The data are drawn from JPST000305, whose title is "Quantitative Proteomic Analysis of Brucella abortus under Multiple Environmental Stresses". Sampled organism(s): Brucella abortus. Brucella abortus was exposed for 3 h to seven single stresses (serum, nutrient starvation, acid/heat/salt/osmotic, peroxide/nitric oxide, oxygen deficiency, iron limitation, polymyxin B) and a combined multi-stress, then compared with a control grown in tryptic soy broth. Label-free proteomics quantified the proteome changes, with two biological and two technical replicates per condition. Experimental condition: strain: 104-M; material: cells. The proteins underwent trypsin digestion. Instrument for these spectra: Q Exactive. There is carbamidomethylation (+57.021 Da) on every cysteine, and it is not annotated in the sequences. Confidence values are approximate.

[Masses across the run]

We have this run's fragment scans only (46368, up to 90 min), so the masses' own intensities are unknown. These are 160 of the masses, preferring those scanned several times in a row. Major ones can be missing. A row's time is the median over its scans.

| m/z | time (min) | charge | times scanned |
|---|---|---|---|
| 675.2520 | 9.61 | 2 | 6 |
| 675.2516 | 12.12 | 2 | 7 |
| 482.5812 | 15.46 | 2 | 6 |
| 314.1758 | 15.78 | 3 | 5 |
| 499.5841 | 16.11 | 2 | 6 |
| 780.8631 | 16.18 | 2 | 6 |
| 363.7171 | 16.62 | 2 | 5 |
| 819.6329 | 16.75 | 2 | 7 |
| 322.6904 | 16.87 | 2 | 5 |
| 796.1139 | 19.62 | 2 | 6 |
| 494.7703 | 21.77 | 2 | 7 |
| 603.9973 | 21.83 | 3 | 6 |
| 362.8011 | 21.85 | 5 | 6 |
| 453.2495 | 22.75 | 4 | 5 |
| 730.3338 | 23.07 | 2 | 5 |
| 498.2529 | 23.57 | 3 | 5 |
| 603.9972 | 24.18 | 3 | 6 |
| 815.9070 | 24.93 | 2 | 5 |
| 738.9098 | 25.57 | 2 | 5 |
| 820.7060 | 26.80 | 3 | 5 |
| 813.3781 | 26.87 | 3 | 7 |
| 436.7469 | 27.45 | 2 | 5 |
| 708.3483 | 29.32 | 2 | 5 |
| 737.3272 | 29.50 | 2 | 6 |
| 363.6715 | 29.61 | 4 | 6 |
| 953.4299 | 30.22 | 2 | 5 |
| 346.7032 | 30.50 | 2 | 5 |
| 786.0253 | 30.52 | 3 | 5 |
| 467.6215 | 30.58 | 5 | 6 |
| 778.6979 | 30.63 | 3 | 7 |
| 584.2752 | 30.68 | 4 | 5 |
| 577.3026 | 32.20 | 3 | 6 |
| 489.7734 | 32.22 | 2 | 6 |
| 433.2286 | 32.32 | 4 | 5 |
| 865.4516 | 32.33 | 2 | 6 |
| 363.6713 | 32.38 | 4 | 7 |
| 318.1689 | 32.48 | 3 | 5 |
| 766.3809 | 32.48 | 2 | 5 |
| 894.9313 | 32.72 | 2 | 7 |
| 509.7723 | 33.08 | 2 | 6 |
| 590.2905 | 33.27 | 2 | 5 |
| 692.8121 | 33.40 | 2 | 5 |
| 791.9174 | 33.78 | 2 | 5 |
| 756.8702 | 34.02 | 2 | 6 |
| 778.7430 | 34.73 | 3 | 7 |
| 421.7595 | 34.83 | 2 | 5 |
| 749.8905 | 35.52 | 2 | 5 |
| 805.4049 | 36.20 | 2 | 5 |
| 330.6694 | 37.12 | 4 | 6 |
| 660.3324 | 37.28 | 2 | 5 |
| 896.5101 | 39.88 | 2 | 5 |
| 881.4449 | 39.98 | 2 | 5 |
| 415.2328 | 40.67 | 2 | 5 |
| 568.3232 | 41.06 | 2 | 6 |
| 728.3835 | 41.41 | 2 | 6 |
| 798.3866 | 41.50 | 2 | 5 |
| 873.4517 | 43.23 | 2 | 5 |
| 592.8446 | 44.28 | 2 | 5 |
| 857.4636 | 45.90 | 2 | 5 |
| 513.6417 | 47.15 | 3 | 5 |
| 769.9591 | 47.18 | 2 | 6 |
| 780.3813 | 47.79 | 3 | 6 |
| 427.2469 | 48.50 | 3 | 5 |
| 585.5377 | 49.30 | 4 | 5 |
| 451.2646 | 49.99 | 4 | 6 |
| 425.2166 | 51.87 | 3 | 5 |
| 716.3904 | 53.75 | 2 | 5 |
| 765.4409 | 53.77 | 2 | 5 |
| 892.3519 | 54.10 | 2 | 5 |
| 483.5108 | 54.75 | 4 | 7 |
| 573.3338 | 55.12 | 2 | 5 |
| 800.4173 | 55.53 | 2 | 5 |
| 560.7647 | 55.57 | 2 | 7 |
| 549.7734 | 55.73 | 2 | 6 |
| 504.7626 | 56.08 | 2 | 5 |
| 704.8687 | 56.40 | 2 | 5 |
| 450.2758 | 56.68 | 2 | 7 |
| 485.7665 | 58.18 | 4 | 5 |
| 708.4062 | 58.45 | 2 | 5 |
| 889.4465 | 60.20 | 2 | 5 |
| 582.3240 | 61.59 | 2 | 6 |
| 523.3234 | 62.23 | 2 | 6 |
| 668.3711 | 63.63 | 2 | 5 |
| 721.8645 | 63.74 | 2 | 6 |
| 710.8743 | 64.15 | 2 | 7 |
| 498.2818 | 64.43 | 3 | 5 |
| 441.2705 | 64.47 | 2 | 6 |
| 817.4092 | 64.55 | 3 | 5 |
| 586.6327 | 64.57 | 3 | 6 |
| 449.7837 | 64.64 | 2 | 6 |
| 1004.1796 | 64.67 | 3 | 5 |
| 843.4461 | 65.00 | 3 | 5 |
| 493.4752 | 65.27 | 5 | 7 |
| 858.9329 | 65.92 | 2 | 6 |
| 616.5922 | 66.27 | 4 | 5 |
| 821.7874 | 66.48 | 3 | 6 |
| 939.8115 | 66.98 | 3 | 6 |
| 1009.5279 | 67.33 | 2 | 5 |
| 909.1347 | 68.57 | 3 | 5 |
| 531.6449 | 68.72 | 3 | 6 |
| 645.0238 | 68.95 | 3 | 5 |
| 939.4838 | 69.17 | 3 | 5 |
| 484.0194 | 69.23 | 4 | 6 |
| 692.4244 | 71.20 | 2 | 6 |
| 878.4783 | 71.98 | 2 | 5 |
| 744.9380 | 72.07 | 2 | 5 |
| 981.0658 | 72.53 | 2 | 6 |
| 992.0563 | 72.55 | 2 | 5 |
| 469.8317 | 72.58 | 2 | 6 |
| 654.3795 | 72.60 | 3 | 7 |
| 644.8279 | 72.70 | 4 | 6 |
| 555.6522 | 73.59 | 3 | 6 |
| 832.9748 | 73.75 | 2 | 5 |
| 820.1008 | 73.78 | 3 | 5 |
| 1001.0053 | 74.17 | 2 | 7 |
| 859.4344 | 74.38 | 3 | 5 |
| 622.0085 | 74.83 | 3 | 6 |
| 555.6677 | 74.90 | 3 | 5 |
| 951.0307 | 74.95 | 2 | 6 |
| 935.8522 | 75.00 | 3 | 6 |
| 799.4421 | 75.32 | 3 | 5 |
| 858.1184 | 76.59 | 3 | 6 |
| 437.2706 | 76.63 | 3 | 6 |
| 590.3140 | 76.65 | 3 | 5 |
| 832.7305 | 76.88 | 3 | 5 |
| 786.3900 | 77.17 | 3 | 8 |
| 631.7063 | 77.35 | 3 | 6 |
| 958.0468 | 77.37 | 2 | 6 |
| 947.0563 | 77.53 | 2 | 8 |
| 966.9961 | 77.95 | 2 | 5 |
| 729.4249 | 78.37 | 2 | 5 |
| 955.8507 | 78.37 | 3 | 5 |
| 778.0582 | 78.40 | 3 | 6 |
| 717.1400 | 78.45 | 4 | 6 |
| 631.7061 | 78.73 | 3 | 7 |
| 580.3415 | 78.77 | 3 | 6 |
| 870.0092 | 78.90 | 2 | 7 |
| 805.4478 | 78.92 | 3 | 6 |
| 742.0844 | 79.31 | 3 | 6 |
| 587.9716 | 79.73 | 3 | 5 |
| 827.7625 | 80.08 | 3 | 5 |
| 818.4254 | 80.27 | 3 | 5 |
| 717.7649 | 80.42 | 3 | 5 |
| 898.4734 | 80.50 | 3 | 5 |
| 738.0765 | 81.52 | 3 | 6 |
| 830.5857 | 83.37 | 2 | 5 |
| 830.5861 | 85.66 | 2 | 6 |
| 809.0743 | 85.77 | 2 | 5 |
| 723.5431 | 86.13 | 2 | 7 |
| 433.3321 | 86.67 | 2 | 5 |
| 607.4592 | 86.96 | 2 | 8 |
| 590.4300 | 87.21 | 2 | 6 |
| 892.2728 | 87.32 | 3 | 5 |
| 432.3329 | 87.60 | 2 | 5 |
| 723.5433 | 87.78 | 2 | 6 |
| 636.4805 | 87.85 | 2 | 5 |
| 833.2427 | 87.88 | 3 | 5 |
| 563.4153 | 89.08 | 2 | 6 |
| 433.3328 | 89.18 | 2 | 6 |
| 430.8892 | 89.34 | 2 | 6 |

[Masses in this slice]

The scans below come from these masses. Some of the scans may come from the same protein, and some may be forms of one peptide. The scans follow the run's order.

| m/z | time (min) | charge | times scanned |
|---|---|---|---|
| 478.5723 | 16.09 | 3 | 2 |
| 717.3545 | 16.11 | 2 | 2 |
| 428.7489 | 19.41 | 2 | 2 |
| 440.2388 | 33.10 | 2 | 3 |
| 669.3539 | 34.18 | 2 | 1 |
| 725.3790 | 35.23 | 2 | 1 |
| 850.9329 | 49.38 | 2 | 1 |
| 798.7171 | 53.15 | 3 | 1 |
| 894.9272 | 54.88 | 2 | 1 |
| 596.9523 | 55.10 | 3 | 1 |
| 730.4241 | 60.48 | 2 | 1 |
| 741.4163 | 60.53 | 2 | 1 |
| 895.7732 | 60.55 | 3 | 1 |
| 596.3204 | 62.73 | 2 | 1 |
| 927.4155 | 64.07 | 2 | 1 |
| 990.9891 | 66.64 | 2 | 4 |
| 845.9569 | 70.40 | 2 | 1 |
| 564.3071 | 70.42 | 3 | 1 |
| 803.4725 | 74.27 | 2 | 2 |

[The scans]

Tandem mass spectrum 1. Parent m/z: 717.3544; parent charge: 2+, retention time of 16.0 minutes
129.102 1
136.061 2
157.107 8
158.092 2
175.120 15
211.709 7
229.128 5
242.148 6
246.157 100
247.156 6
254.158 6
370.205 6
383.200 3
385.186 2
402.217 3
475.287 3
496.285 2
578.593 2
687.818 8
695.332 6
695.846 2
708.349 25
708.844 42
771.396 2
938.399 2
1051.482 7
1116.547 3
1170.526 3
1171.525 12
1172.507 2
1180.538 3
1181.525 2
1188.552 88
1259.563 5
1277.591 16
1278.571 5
Annotation: 175.120 (y1); 246.157 (y2); 938.399 (y10); 1051.482 (y11); 1180.538 (y12); 1277.591 (y13); 254.158 (b2); 383.200 (b3); 496.285 (b4); 771.396 (b7); 1188.552 (b12); 1259.563 (b13); 157.107 (y1-H2O); 158.092 (y1-NH3); 229.128 (y2-NH3); 1170.526 (b12-H2O); 1171.525 (b12-NH3); 708.349 (precursor-H2O 2+); 708.844 (precursor-NH3 2+)
Sequences that fit:
* RPELSTSGGTSDAR: 0.99
Protein: Succinyl-diaminopimelate desuccinylase (dapE, Q576T3)

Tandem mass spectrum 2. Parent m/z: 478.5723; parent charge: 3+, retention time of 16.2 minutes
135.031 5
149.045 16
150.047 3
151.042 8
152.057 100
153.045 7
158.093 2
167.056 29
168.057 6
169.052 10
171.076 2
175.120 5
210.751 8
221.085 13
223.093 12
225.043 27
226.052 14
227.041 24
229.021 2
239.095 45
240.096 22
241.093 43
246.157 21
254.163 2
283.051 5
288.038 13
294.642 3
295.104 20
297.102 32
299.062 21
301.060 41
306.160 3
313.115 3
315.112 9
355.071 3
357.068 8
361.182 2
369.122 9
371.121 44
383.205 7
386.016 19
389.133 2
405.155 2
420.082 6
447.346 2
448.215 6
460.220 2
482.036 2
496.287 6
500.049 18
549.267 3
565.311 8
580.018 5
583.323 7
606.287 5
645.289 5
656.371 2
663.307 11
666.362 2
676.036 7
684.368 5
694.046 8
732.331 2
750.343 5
Same neutral mass as scan 1, in a different charge state and at about the same time. Shared peaks include that scan's b2, b3, b4, y1 and y2.
Annotation: 175.120 (y1); 246.157 (y2); 361.182 (y3); 448.215 (y4); 549.267 (y5); 606.287 (y6); 663.307 (y7); 750.343 (y8); 254.163 (b2); 383.205 (b3); 496.287 (b4); 583.323 (b5); 684.368 (b6); 158.093 (y1-NH3); 294.642 (y6-H2O 2+); 645.289 (y7-H2O); 732.331 (y8-H2O); 565.311 (b5-H2O); 666.362 (b6-H2O); 656.371 (a6)
Sequences that fit:
* RPELSTSGGTSDAR: 0.90
Protein: Succinyl-diaminopimelate desuccinylase (dapE, Q576T3)

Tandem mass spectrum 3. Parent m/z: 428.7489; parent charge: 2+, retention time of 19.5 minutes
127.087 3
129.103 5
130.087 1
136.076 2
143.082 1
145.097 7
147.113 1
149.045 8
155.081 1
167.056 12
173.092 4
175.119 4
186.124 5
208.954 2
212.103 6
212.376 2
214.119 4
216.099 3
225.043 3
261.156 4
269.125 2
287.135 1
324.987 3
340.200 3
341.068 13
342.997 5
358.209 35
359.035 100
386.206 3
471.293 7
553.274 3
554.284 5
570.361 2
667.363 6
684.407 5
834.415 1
Annotation: 147.113 (y1); 261.156 (y2); 358.209 (y3); 471.293 (y4); 570.361 (y5); 684.407 (y6); 173.092 (b2); 287.135 (b3); 386.206 (b4); 129.103 (y1-H2O); 130.087 (y1-NH3); 340.200 (y3-H2O); 155.081 (b2-H2O); 269.125 (b3-H2O); 145.097 (a2)
Sequences that fit:
* ATNVIPNK: 0.99
Protein: Succinyl-diaminopimelate desuccinylase (dapE, Q576T3)

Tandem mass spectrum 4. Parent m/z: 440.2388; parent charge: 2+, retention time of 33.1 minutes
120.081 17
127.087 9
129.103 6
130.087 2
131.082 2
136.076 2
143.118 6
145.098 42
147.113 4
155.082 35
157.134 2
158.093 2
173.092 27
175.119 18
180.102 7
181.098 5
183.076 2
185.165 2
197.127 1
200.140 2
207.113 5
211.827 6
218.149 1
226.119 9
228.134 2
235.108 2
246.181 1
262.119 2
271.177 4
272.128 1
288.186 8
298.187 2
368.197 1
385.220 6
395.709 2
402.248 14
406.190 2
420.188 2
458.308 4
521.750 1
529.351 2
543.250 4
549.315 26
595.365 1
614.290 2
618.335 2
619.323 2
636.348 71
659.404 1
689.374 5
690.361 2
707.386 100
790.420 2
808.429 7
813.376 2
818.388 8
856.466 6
Annotation: 175.119 (y1); 402.248 (y3); 549.315 (y4); 636.348 (y5); 707.386 (y6); 808.429 (y7); 173.092 (b2); 158.093 (y1-NH3); 271.177 (y2-NH3); 385.220 (y3-NH3); 618.335 (y5-H2O); 619.323 (y5-NH3); 689.374 (y6-H2O); 690.361 (y6-NH3); 790.420 (y7-H2O); 155.082 (b2-H2O); 226.119 (b3-H2O); 145.098 (a2); 200.140 (internal NI-CO); 207.113 (internal SF-CO); 228.134 (internal NI); 235.108 (internal SF); 262.119 (internal FN); 420.188 (internal ASFN); 120.081 (imm(F))
Sequences that fit:
* ATASFNIR: 0.99
Protein: Succinyl-diaminopimelate desuccinylase (dapE, Q576T3)

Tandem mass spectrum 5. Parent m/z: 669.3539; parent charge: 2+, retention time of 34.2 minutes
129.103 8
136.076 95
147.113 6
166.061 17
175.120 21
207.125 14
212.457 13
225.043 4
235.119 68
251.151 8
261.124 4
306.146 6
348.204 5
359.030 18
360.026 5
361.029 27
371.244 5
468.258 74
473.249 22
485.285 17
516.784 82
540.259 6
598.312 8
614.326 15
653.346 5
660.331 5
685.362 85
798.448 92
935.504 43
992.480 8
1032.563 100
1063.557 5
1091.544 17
Annotation: 175.120 (y1); 371.244 (y3); 485.285 (y4); 614.326 (y5); 685.362 (y6); 798.448 (y7); 935.504 (y8); 468.258 (y8 2+); 1032.563 (y9); 516.784 (y9 2+); 598.312 (y10 2+); 306.146 (b3); 540.259 (b5); 653.346 (b6); 207.125 (internal PH-CO); 235.119 (internal PH); 251.151 (internal HL); 261.124 (internal YP); 348.204 (internal PHL); 136.076 (imm(Y))
Sequences that fit:
* AAYPHLAENPVR: 0.99
Protein: Succinyl-diaminopimelate desuccinylase (dapE, Q576T3)

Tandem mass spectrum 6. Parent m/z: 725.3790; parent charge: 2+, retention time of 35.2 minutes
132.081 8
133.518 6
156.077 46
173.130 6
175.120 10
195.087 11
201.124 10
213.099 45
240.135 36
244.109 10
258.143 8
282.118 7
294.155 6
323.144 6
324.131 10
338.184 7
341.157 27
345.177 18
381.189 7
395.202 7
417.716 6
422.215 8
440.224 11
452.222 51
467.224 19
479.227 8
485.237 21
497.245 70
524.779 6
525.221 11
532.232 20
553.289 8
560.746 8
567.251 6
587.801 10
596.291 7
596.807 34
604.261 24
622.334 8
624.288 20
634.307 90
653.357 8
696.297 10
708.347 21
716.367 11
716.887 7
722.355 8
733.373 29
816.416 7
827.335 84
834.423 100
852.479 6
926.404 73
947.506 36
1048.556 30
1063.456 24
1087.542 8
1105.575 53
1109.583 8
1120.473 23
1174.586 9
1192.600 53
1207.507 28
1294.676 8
Annotation: 156.077 (y1); 213.099 (y2); 341.157 (y3); 440.224 (y4); 497.245 (y5); 634.307 (y6); 733.373 (y7); 834.423 (y8); 417.716 (y8 2+); 947.506 (y9); 1048.556 (y10); 524.779 (y10 2+); 1105.575 (y11); 553.289 (y11 2+); 1192.600 (y12); 596.807 (y12 2+); 653.357 (y13 2+); 258.143 (b3); 345.177 (b4); 1109.583 (b12); 1294.676 (b14); 195.087 (y2-H2O); 323.144 (y3-H2O); 324.131 (y3-NH3); 422.215 (y4-H2O); 816.416 (y8-H2O); 1174.586 (y12-H2O); 587.801 (y12-H2O 2+); 240.135 (b3-H2O); 485.237 (b6-H2O); 716.367 (precursor-H2O 2+); 173.130 (internal SL-CO); 201.124 (internal SL); 294.155 (internal VHG); 338.184 (internal TVH); 395.202 (internal TVHG)
Sequences that fit:
* GSLSGTITVHGVQGH: 0.99
Protein: Succinyl-diaminopimelate desuccinylase (dapE, Q576T3)

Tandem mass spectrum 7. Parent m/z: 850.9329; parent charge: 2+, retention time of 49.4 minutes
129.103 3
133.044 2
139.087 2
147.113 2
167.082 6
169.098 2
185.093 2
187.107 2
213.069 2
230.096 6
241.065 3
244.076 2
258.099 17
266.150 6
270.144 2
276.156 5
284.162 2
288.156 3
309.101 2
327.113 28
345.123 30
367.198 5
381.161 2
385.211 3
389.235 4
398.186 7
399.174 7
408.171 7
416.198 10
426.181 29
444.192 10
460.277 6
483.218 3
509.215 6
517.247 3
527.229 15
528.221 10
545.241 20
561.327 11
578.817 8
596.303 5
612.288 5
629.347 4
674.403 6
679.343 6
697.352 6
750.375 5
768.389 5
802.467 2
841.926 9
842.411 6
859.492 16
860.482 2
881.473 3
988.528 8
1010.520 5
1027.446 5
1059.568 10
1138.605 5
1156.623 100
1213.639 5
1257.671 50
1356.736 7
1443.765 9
Annotation: 147.113 (y1); 276.156 (y2); 389.235 (y3); 460.277 (y4); 561.327 (y5); 674.403 (y6); 802.467 (y8); 859.492 (y9); 988.528 (y10); 1059.568 (y11); 1156.623 (y12); 578.817 (y12 2+); 1257.671 (y13); 629.347 (y13 2+); 1356.736 (y14); 1443.765 (y15); 345.123 (b3); 444.192 (b4); 545.241 (b5); 1027.446 (b11); 129.103 (y1-H2O); 1138.605 (y12-H2O); 327.113 (b3-H2O); 426.181 (b4-H2O); 527.229 (b5-H2O); 133.044 (a1); 230.096 (a2); 416.198 (a4); 517.247 (a5); 841.926 (precursor-H2O 2+); 842.411 (precursor-NH3 2+); 167.082 (internal PS-H2O); 169.098 (internal PA); 185.093 (internal PS); 187.107 (internal SV); 266.150 (internal PSV-H2O); 270.144 (internal TPA); 284.162 (internal PSV); 288.156 (internal SVT); 385.211 (internal PSVT); 483.218 (internal PAEGGA)
Sequences that fit:
* CPSVTPAEGGALTALEK: 0.99
Protein: Succinyl-diaminopimelate desuccinylase (dapE, Q576T3)

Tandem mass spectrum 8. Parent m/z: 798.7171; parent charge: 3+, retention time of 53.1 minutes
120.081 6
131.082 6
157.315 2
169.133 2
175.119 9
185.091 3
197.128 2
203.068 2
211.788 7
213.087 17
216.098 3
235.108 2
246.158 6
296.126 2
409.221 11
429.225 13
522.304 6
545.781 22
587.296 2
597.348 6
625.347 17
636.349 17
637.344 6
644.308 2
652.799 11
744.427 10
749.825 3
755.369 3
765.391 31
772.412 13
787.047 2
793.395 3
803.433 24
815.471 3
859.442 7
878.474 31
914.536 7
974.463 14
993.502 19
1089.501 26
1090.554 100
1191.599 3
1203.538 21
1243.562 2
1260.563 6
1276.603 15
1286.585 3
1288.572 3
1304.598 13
Annotation: 175.119 (y1); 246.158 (y2); 409.221 (y3); 522.304 (y4); 636.349 (y5); 765.391 (y6); 878.474 (y7); 993.502 (y8); 1090.554 (y9); 545.781 (y9 2+); 1191.599 (y10); 429.225 (b4); 625.347 (b6); 772.412 (b7); 859.442 (b8); 974.463 (b9); 1089.501 (b10); 1203.538 (b11); 1304.598 (b12); 652.799 (b12 2+); 587.296 (y10-H2O 2+); 1286.585 (b12-H2O); 131.082 (a2); 597.348 (a6); 169.133 (internal PV-CO); 185.091 (internal PD-CO); 197.128 (internal PV); 203.068 (internal SD); 213.087 (internal PD); 216.098 (internal NT); 235.108 (internal FS); 120.081 (imm(F))
Sequences that fit:
* SANRPVFSDDNTPDIENLYAR: 0.99
Protein: Succinyl-diaminopimelate desuccinylase (dapE, Q576T3)

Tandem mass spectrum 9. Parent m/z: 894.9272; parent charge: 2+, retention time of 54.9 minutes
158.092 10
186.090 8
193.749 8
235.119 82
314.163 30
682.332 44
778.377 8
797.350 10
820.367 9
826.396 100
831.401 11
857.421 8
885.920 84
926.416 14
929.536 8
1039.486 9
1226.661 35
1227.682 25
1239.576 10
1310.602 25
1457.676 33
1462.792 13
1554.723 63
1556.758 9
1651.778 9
Annotation: 682.332 (y6); 797.350 (y7); 926.416 (y8); 1039.486 (y9); 1239.576 (y11); 1310.602 (y12); 1457.676 (y13); 1554.723 (y14); 1651.778 (y15); 826.396 (y15 2+); 235.119 (b2); 158.092 (y1-NH3); 314.163 (b3-H2O); 885.920 (precursor-H2O 2+)
Sequences that fit:
* HPPFAAEIEDGVMYGR: 0.99
Protein: Succinyl-diaminopimelate desuccinylase (dapE, Q576T3)

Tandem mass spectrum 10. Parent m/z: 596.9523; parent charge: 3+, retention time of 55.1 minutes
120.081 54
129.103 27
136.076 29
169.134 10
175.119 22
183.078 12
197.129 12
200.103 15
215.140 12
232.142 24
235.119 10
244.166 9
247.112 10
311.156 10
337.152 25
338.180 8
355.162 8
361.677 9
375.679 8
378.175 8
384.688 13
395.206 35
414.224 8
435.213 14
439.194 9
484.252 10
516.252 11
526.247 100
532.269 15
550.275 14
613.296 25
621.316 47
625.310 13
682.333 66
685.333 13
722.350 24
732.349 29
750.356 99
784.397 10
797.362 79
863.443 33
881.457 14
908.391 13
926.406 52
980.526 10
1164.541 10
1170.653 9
Same neutral mass as scan 9, at another charge and at about the same time. Shared peaks include scan 9's b2, y6, y7 and y8.
Annotation: 175.119 (y1); 232.142 (y2); 395.206 (y3); 526.247 (y4); 625.310 (y5); 682.333 (y6); 797.362 (y7); 926.406 (y8); 235.119 (b2); 550.275 (b5); 621.316 (b6); 311.156 (b6 2+); 750.356 (b7); 375.679 (b7 2+); 863.443 (b8); 1164.541 (b11); 378.175 (y3-NH3); 908.391 (y8-H2O); 532.269 (b5-H2O); 732.349 (b7-H2O); 613.296 (internal PPFAAE); 120.081 (imm(F)); 136.076 (imm(Y))
Sequences that fit:
* HPPFAAEIEDGVMYGR: 0.99
Protein: Succinyl-diaminopimelate desuccinylase (dapE, Q576T3)

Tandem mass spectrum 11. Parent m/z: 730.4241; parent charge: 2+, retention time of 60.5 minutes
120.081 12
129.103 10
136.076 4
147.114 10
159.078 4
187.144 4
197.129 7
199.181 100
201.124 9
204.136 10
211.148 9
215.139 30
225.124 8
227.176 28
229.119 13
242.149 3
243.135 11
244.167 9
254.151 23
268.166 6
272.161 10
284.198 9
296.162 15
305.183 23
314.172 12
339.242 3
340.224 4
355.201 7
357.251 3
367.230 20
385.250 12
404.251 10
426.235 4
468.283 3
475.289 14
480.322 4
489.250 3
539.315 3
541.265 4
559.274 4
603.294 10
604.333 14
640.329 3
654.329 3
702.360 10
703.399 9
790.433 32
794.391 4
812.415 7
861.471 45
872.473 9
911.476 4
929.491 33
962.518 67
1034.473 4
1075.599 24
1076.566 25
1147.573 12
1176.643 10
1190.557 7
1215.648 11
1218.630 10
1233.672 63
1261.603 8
Annotation: 147.114 (y1); 204.136 (y2); 305.183 (y3); 404.251 (y4); 475.289 (y5); 604.333 (y6); 703.399 (y7); 790.433 (y8); 861.471 (y9); 962.518 (y10); 1075.599 (y11); 1176.643 (y12); 1233.672 (y13); 227.176 (b2); 284.198 (b3); 385.250 (b4); 129.103 (y1-H2O); 480.322 (b5-H2O); 199.181 (a2); 357.251 (a4); 159.078 (internal GT); 187.144 (internal TL-CO); 197.129 (internal TL-H2O); 201.124 (internal VT); 215.139 (internal TL); 229.119 (internal VE); 254.151 (internal IGT-H2O); 272.161 (internal IGT)
Sequences that fit:
* LIGTLTASVEAVTGK: 0.99
Protein: Succinyl-diaminopimelate desuccinylase (dapE, Q576T3)
Likely co-fragmented peptide: EIAAFGGLVNNMPK, charge 2, m/z 730.89; its peaks: 243.135 (b2); 244.167 (y2); 314.172 (b3); 489.250 (y4); 603.294 (y5); 702.360 (y6); 872.473 (y8); 929.491 (y9); 1076.566 (y10); 1218.630 (y12)

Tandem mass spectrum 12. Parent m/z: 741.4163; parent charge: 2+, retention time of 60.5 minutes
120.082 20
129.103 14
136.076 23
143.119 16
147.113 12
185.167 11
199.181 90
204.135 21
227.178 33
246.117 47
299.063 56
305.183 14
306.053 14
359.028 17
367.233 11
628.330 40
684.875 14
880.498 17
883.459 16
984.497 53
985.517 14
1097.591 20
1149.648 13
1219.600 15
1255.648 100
Compared with scan 11, this peptide measures about 21.98 Da heavier. Shared peaks include that scan's b2, y1, y2 and y3. Moved by the same mass: that scan's y9 to 883.459, y10 to 984.497, y11 to 1097.591, y13 to 1255.648.
Annotation: 147.113 (y1); 204.135 (y2); 305.183 (y3); 883.459 (y9); 984.497 (y10); 1097.591 (y11); 1255.648 (y13); 628.330 (y13 2+); 684.875 (y14 2+); 227.178 (b2); 129.103 (y1-H2O); 367.233 (b4-H2O); 199.181 (a2)
Sequences that fit:
* LIGTLTASVEAVTGK with a sodium ion in place of a proton (+21.982 Da) (unlocalised): 0.90
Protein: Succinyl-diaminopimelate desuccinylase (dapE, Q576T3)

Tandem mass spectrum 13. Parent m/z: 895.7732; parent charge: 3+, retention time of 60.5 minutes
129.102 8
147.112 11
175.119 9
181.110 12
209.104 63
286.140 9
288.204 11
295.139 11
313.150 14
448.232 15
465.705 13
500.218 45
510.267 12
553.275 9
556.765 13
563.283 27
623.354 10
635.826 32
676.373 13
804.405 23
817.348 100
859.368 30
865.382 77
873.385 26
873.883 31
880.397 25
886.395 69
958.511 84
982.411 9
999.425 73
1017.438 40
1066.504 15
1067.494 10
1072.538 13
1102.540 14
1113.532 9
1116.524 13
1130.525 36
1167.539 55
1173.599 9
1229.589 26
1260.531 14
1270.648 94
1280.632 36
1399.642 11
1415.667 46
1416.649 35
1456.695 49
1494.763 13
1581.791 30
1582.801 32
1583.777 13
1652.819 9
Annotation: 147.112 (y1); 563.283 (y5); 676.373 (y6); 958.511 (y9); 1072.538 (y10); 1173.599 (y11); 1270.648 (y12); 635.826 (y12 2+); 1456.695 (y14); 859.368 (b7); 465.705 (b8 2+); 1017.438 (b9); 1130.525 (b10); 1229.589 (b11); 1415.667 (b13); 129.102 (y1-H2O); 999.425 (b9-H2O); 500.218 (b9-H2O 2+); 556.765 (b10-H2O 2+); 286.140 (internal VGE); 295.139 (internal PTN-H2O); 313.150 (internal PTN)
Sequences that fit:
* QRGESWDASIVGEPTNPNALGDMIK: 0.99
Protein: Succinyl-diaminopimelate desuccinylase (dapE, Q576T3)
Likely co-fragmented peptide: HASTLLTFDAVADCIR, charge 2, m/z 895.45; its peaks: 175.119 (y1); 209.104 (b2); 288.204 (y2); 448.232 (y3); 510.267 (b5); 623.354 (b6); 804.405 (y7); 1066.504 (y9); 1167.539 (y10); 1280.632 (y11); 1494.763 (y13); 1581.791 (y14); 1652.819 (y15)

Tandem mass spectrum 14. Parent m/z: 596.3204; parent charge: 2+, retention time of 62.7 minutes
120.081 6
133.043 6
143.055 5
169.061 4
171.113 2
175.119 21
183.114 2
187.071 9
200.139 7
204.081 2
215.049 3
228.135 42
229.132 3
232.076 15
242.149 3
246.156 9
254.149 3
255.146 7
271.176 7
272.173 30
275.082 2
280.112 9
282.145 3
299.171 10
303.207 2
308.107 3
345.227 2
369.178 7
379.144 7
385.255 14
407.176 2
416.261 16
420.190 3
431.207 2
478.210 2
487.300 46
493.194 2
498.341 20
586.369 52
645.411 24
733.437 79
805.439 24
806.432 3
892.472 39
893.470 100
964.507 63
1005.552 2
Annotation: 175.119 (y1); 246.156 (y2); 345.227 (y3); 416.261 (y4); 487.300 (y5); 586.369 (y6); 733.437 (y7); 893.470 (y8); 964.507 (y9); 228.135 (b3); 299.171 (b4); 229.132 (y2-NH3); 200.139 (a3); 271.176 (a4); 171.113 (internal GI); 204.081 (internal AC-CO); 232.076 (internal AC); 242.149 (internal GIA); 280.112 (internal CF-CO); 308.107 (internal CF); 379.144 (internal ACF); 407.176 (internal CFV); 478.210 (internal ACFV); 120.081 (imm(F)); 133.043 (imm(C(cam)))
Sequences that fit:
* GGIACFVAAVAR: 0.99
Protein: Succinyl-diaminopimelate desuccinylase (dapE, Q576T3)

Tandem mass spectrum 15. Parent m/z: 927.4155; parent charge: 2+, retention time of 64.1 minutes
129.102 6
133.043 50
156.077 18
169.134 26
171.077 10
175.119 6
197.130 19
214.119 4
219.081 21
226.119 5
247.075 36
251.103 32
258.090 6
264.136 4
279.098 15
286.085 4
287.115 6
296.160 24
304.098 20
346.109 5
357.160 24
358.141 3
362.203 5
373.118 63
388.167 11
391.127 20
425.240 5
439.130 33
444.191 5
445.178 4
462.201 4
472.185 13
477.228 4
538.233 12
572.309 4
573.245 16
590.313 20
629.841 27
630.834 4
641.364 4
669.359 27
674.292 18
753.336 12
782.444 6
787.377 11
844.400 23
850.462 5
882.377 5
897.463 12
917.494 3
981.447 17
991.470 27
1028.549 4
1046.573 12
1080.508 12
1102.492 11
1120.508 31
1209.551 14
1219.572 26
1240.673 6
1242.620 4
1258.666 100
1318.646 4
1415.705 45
Annotation: 156.077 (y1); 287.115 (y2); 388.167 (y3); 573.245 (y5); 674.292 (y6); 787.377 (y7); 844.400 (y8); 991.470 (y9); 1120.508 (y10); 1219.572 (y11); 1318.646 (y12); 1415.705 (y13); 279.098 (b2); 439.130 (b3); 1102.492 (y10-H2O); 251.103 (a2); 357.160 (internal CPV); 425.240 (internal PVVE); 572.309 (internal PVVEF); 133.043 (imm(C(cam)))
Sequences that fit:
* DYCPVVEFGLTGQTMH: 0.99
Protein: Succinyl-diaminopimelate desuccinylase (dapE, Q576T3)

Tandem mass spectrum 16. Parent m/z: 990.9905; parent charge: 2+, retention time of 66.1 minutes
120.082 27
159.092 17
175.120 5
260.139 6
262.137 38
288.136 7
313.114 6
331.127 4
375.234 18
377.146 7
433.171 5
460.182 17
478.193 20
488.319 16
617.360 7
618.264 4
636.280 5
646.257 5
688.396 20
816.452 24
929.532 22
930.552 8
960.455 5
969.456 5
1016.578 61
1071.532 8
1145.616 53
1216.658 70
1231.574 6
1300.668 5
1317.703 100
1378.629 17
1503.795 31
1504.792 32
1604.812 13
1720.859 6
Annotation: 175.120 (y1); 375.234 (y3); 488.319 (y4); 617.360 (y5); 688.396 (y6); 816.452 (y7); 929.532 (y8); 1016.578 (y9); 1145.616 (y10); 1216.658 (y11); 1317.703 (y12); 1503.795 (y13); 1604.812 (y14); 377.146 (b3); 478.193 (b4); 1300.668 (y12-NH3); 460.182 (b4-H2O); 646.257 (b5-H2O); 260.139 (internal TW-CO); 288.136 (internal TW); 313.114 (internal NDT-H2O); 331.127 (internal NDT); 120.082 (imm(F)); 159.092 (imm(W)); 1504.792 (y13 iso1)
Sequences that fit:
* FNDTWTAESLQAEIISR: 0.99
Protein: Succinyl-diaminopimelate desuccinylase (dapE, Q576T3)

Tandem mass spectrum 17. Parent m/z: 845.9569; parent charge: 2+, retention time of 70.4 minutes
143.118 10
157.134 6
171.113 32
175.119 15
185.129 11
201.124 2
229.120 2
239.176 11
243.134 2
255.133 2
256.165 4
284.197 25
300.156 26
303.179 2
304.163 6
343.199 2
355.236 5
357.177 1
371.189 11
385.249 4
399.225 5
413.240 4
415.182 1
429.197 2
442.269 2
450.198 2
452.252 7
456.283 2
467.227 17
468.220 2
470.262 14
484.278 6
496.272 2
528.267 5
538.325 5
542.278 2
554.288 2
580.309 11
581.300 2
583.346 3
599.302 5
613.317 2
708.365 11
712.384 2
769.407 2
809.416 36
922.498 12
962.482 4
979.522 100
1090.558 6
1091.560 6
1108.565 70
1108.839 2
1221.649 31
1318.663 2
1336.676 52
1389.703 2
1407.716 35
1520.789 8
Annotation: 175.119 (y1); 304.163 (y2); 467.227 (y3); 580.309 (y4); 708.365 (y5); 809.416 (y6); 922.498 (y7); 979.522 (y8); 1108.565 (y9); 1221.649 (y10); 1336.676 (y11); 1407.716 (y12); 1520.789 (y13); 171.113 (b2); 284.197 (b3); 355.236 (b4); 470.262 (b5); 583.346 (b6); 712.384 (b7); 769.407 (b8); 450.198 (y3-NH3); 1090.558 (y9-H2O); 1318.663 (y11-H2O); 1389.703 (y12-H2O); 452.252 (b5-H2O); 143.118 (a2); 442.269 (a5); 157.134 (internal AL-CO); 185.129 (internal AL); 201.124 (internal DL-CO); 229.120 (internal DL); 243.134 (internal LE); 256.165 (internal ALA); 300.156 (internal LAD); 343.199 (internal LTQ); 413.240 (internal LADL); 415.182 (internal DLEG); 429.197 (internal ADLE); 456.283 (internal LTQI); 1091.560 (y9-H2O iso1)
Sequences that fit:
* VALADLEGLTQIYER: 0.99
Protein: Succinyl-diaminopimelate desuccinylase (dapE, Q576T3)

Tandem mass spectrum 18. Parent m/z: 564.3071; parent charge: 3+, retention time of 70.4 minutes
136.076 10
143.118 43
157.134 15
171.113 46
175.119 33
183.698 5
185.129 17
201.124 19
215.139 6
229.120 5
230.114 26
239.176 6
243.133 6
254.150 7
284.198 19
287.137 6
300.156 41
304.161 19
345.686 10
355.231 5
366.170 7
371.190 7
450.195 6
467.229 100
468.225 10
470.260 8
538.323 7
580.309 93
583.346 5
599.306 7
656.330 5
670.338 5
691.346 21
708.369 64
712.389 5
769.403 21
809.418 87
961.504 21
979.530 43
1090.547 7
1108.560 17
The same neutral mass as scan 17, at another charge and at about the same time. The peaks in common include that scan's y1, y2, y3, y4, y5, y6, y8 and y9.
Annotation: 175.119 (y1); 304.161 (y2); 467.229 (y3); 580.309 (y4); 708.369 (y5); 809.418 (y6); 979.530 (y8); 1108.560 (y9); 171.113 (b2); 284.198 (b3); 355.231 (b4); 470.260 (b5); 583.346 (b6); 712.389 (b7); 769.403 (b8); 287.137 (y2-NH3); 450.195 (y3-NH3); 691.346 (y5-NH3); 345.686 (y5-H2O 2+); 961.504 (y8-H2O); 1090.547 (y9-H2O); 143.118 (a2); 157.134 (internal AL-CO); 185.129 (internal AL); 201.124 (internal DL-CO); 215.139 (internal LT); 229.120 (internal DL); 230.114 (internal TQ); 243.133 (internal LE); 300.156 (internal LAD); 371.190 (internal ALAD); 136.076 (imm(Y))
Sequences that fit:
* VALADLEGLTQIYER: 0.99
Protein: Succinyl-diaminopimelate desuccinylase (dapE, Q576T3)

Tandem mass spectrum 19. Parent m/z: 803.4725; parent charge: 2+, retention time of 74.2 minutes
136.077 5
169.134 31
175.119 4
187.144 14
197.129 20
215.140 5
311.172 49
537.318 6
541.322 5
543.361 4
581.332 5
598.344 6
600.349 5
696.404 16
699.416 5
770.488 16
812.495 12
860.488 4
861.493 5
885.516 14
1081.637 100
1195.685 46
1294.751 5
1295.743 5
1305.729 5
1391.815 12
Annotation: 175.119 (y1); 543.361 (y5); 770.488 (y7); 885.516 (y8); 1081.637 (y10); 541.322 (y10 2+); 1195.685 (y11); 598.344 (y11 2+); 1294.751 (y12); 696.404 (y13 2+); 215.140 (b2); 197.129 (b2-H2O); 187.144 (a2); 311.172 (internal PVN)
Sequences that fit:
* TLPVNPVDNLAALIR: 0.99
Protein: Succinyl-diaminopimelate desuccinylase (dapE, Q576T3)

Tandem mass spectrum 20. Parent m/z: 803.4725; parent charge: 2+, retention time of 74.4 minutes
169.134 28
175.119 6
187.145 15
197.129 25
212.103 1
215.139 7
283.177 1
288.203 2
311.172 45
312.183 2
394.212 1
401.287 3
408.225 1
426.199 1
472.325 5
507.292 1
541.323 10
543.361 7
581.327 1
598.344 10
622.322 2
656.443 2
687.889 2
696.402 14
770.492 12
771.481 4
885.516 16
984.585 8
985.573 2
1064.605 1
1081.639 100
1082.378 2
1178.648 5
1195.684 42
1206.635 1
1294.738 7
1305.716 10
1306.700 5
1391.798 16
Same precursor as scan 19 and at about the same time. Recurring here: scan 19's y7, y8, y10, y10 2+, y11, y11 2+, y12 and y13 2+.
Annotation: 175.119 (y1); 288.203 (y2); 401.287 (y3); 472.325 (y4); 543.361 (y5); 656.443 (y6); 770.492 (y7); 885.516 (y8); 984.585 (y9); 1081.639 (y10); 541.323 (y10 2+); 1195.684 (y11); 598.344 (y11 2+); 1294.738 (y12); 1391.798 (y13); 696.402 (y13 2+); 215.139 (b2); 1064.605 (y10-NH3); 1178.648 (y11-NH3); 687.889 (y13-NH3 2+); 197.129 (b2-H2O); 507.292 (b5-H2O); 187.145 (a2); 212.103 (internal NP); 311.172 (internal PVN); 408.225 (internal PVNP); 426.199 (internal NPVD); 622.322 (internal PVNPVD)
Sequences that fit:
* TLPVNPVDNLAALIR: 0.99
Protein: Succinyl-diaminopimelate desuccinylase (dapE, Q576T3)

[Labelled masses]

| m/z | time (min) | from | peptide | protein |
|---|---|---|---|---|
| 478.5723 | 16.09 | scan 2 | RPELSTSGGTSDAR | dapE |
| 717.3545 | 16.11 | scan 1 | RPELSTSGGTSDAR | dapE |
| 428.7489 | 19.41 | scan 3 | ATNVIPNK | dapE |
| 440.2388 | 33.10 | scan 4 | ATASFNIR | dapE |
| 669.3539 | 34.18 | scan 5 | AAYPHLAENPVR | dapE |
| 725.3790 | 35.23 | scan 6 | GSLSGTITVHGVQGH | dapE |
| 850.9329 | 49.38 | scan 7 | CPSVTPAEGGALTALEK | dapE |
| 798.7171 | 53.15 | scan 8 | SANRPVFSDDNTPDIENLYAR | dapE |
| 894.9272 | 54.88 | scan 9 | HPPFAAEIEDGVMYGR | dapE |
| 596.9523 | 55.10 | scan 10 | HPPFAAEIEDGVMYGR | dapE |
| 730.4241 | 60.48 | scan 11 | LIGTLTASVEAVTGK | dapE |
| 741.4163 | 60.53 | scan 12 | LIGTLTASVEAVTGK and a sodium ion in place of a proton (+21.982 Da), position not fixed by the fragments | dapE |
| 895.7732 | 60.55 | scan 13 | QRGESWDASIVGEPTNPNALGDMIK | dapE |
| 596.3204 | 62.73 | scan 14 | GGIACFVAAVAR | dapE |
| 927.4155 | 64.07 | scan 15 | DYCPVVEFGLTGQTMH | dapE |
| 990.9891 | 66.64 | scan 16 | FNDTWTAESLQAEIISR | dapE |
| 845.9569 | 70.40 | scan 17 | VALADLEGLTQIYER | dapE |
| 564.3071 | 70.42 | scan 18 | VALADLEGLTQIYER | dapE |
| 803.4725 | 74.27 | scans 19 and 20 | TLPVNPVDNLAALIR | dapE |

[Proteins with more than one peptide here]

- Scans 1, 2, 3, 4, 5, 6, 7, 8, 9, 10, 11, 12, 13, 14, 15, 16, 17, 18, 19 and 20: 15 peptides of Succinyl-diaminopimelate desuccinylase (dapE, Q576T3). These scans cover residues 2-33, 41-61, 88-103, 110-121, 158-182, 187-213, 250-282, 321-349, 353-368 and 374-388 of its 395 residues.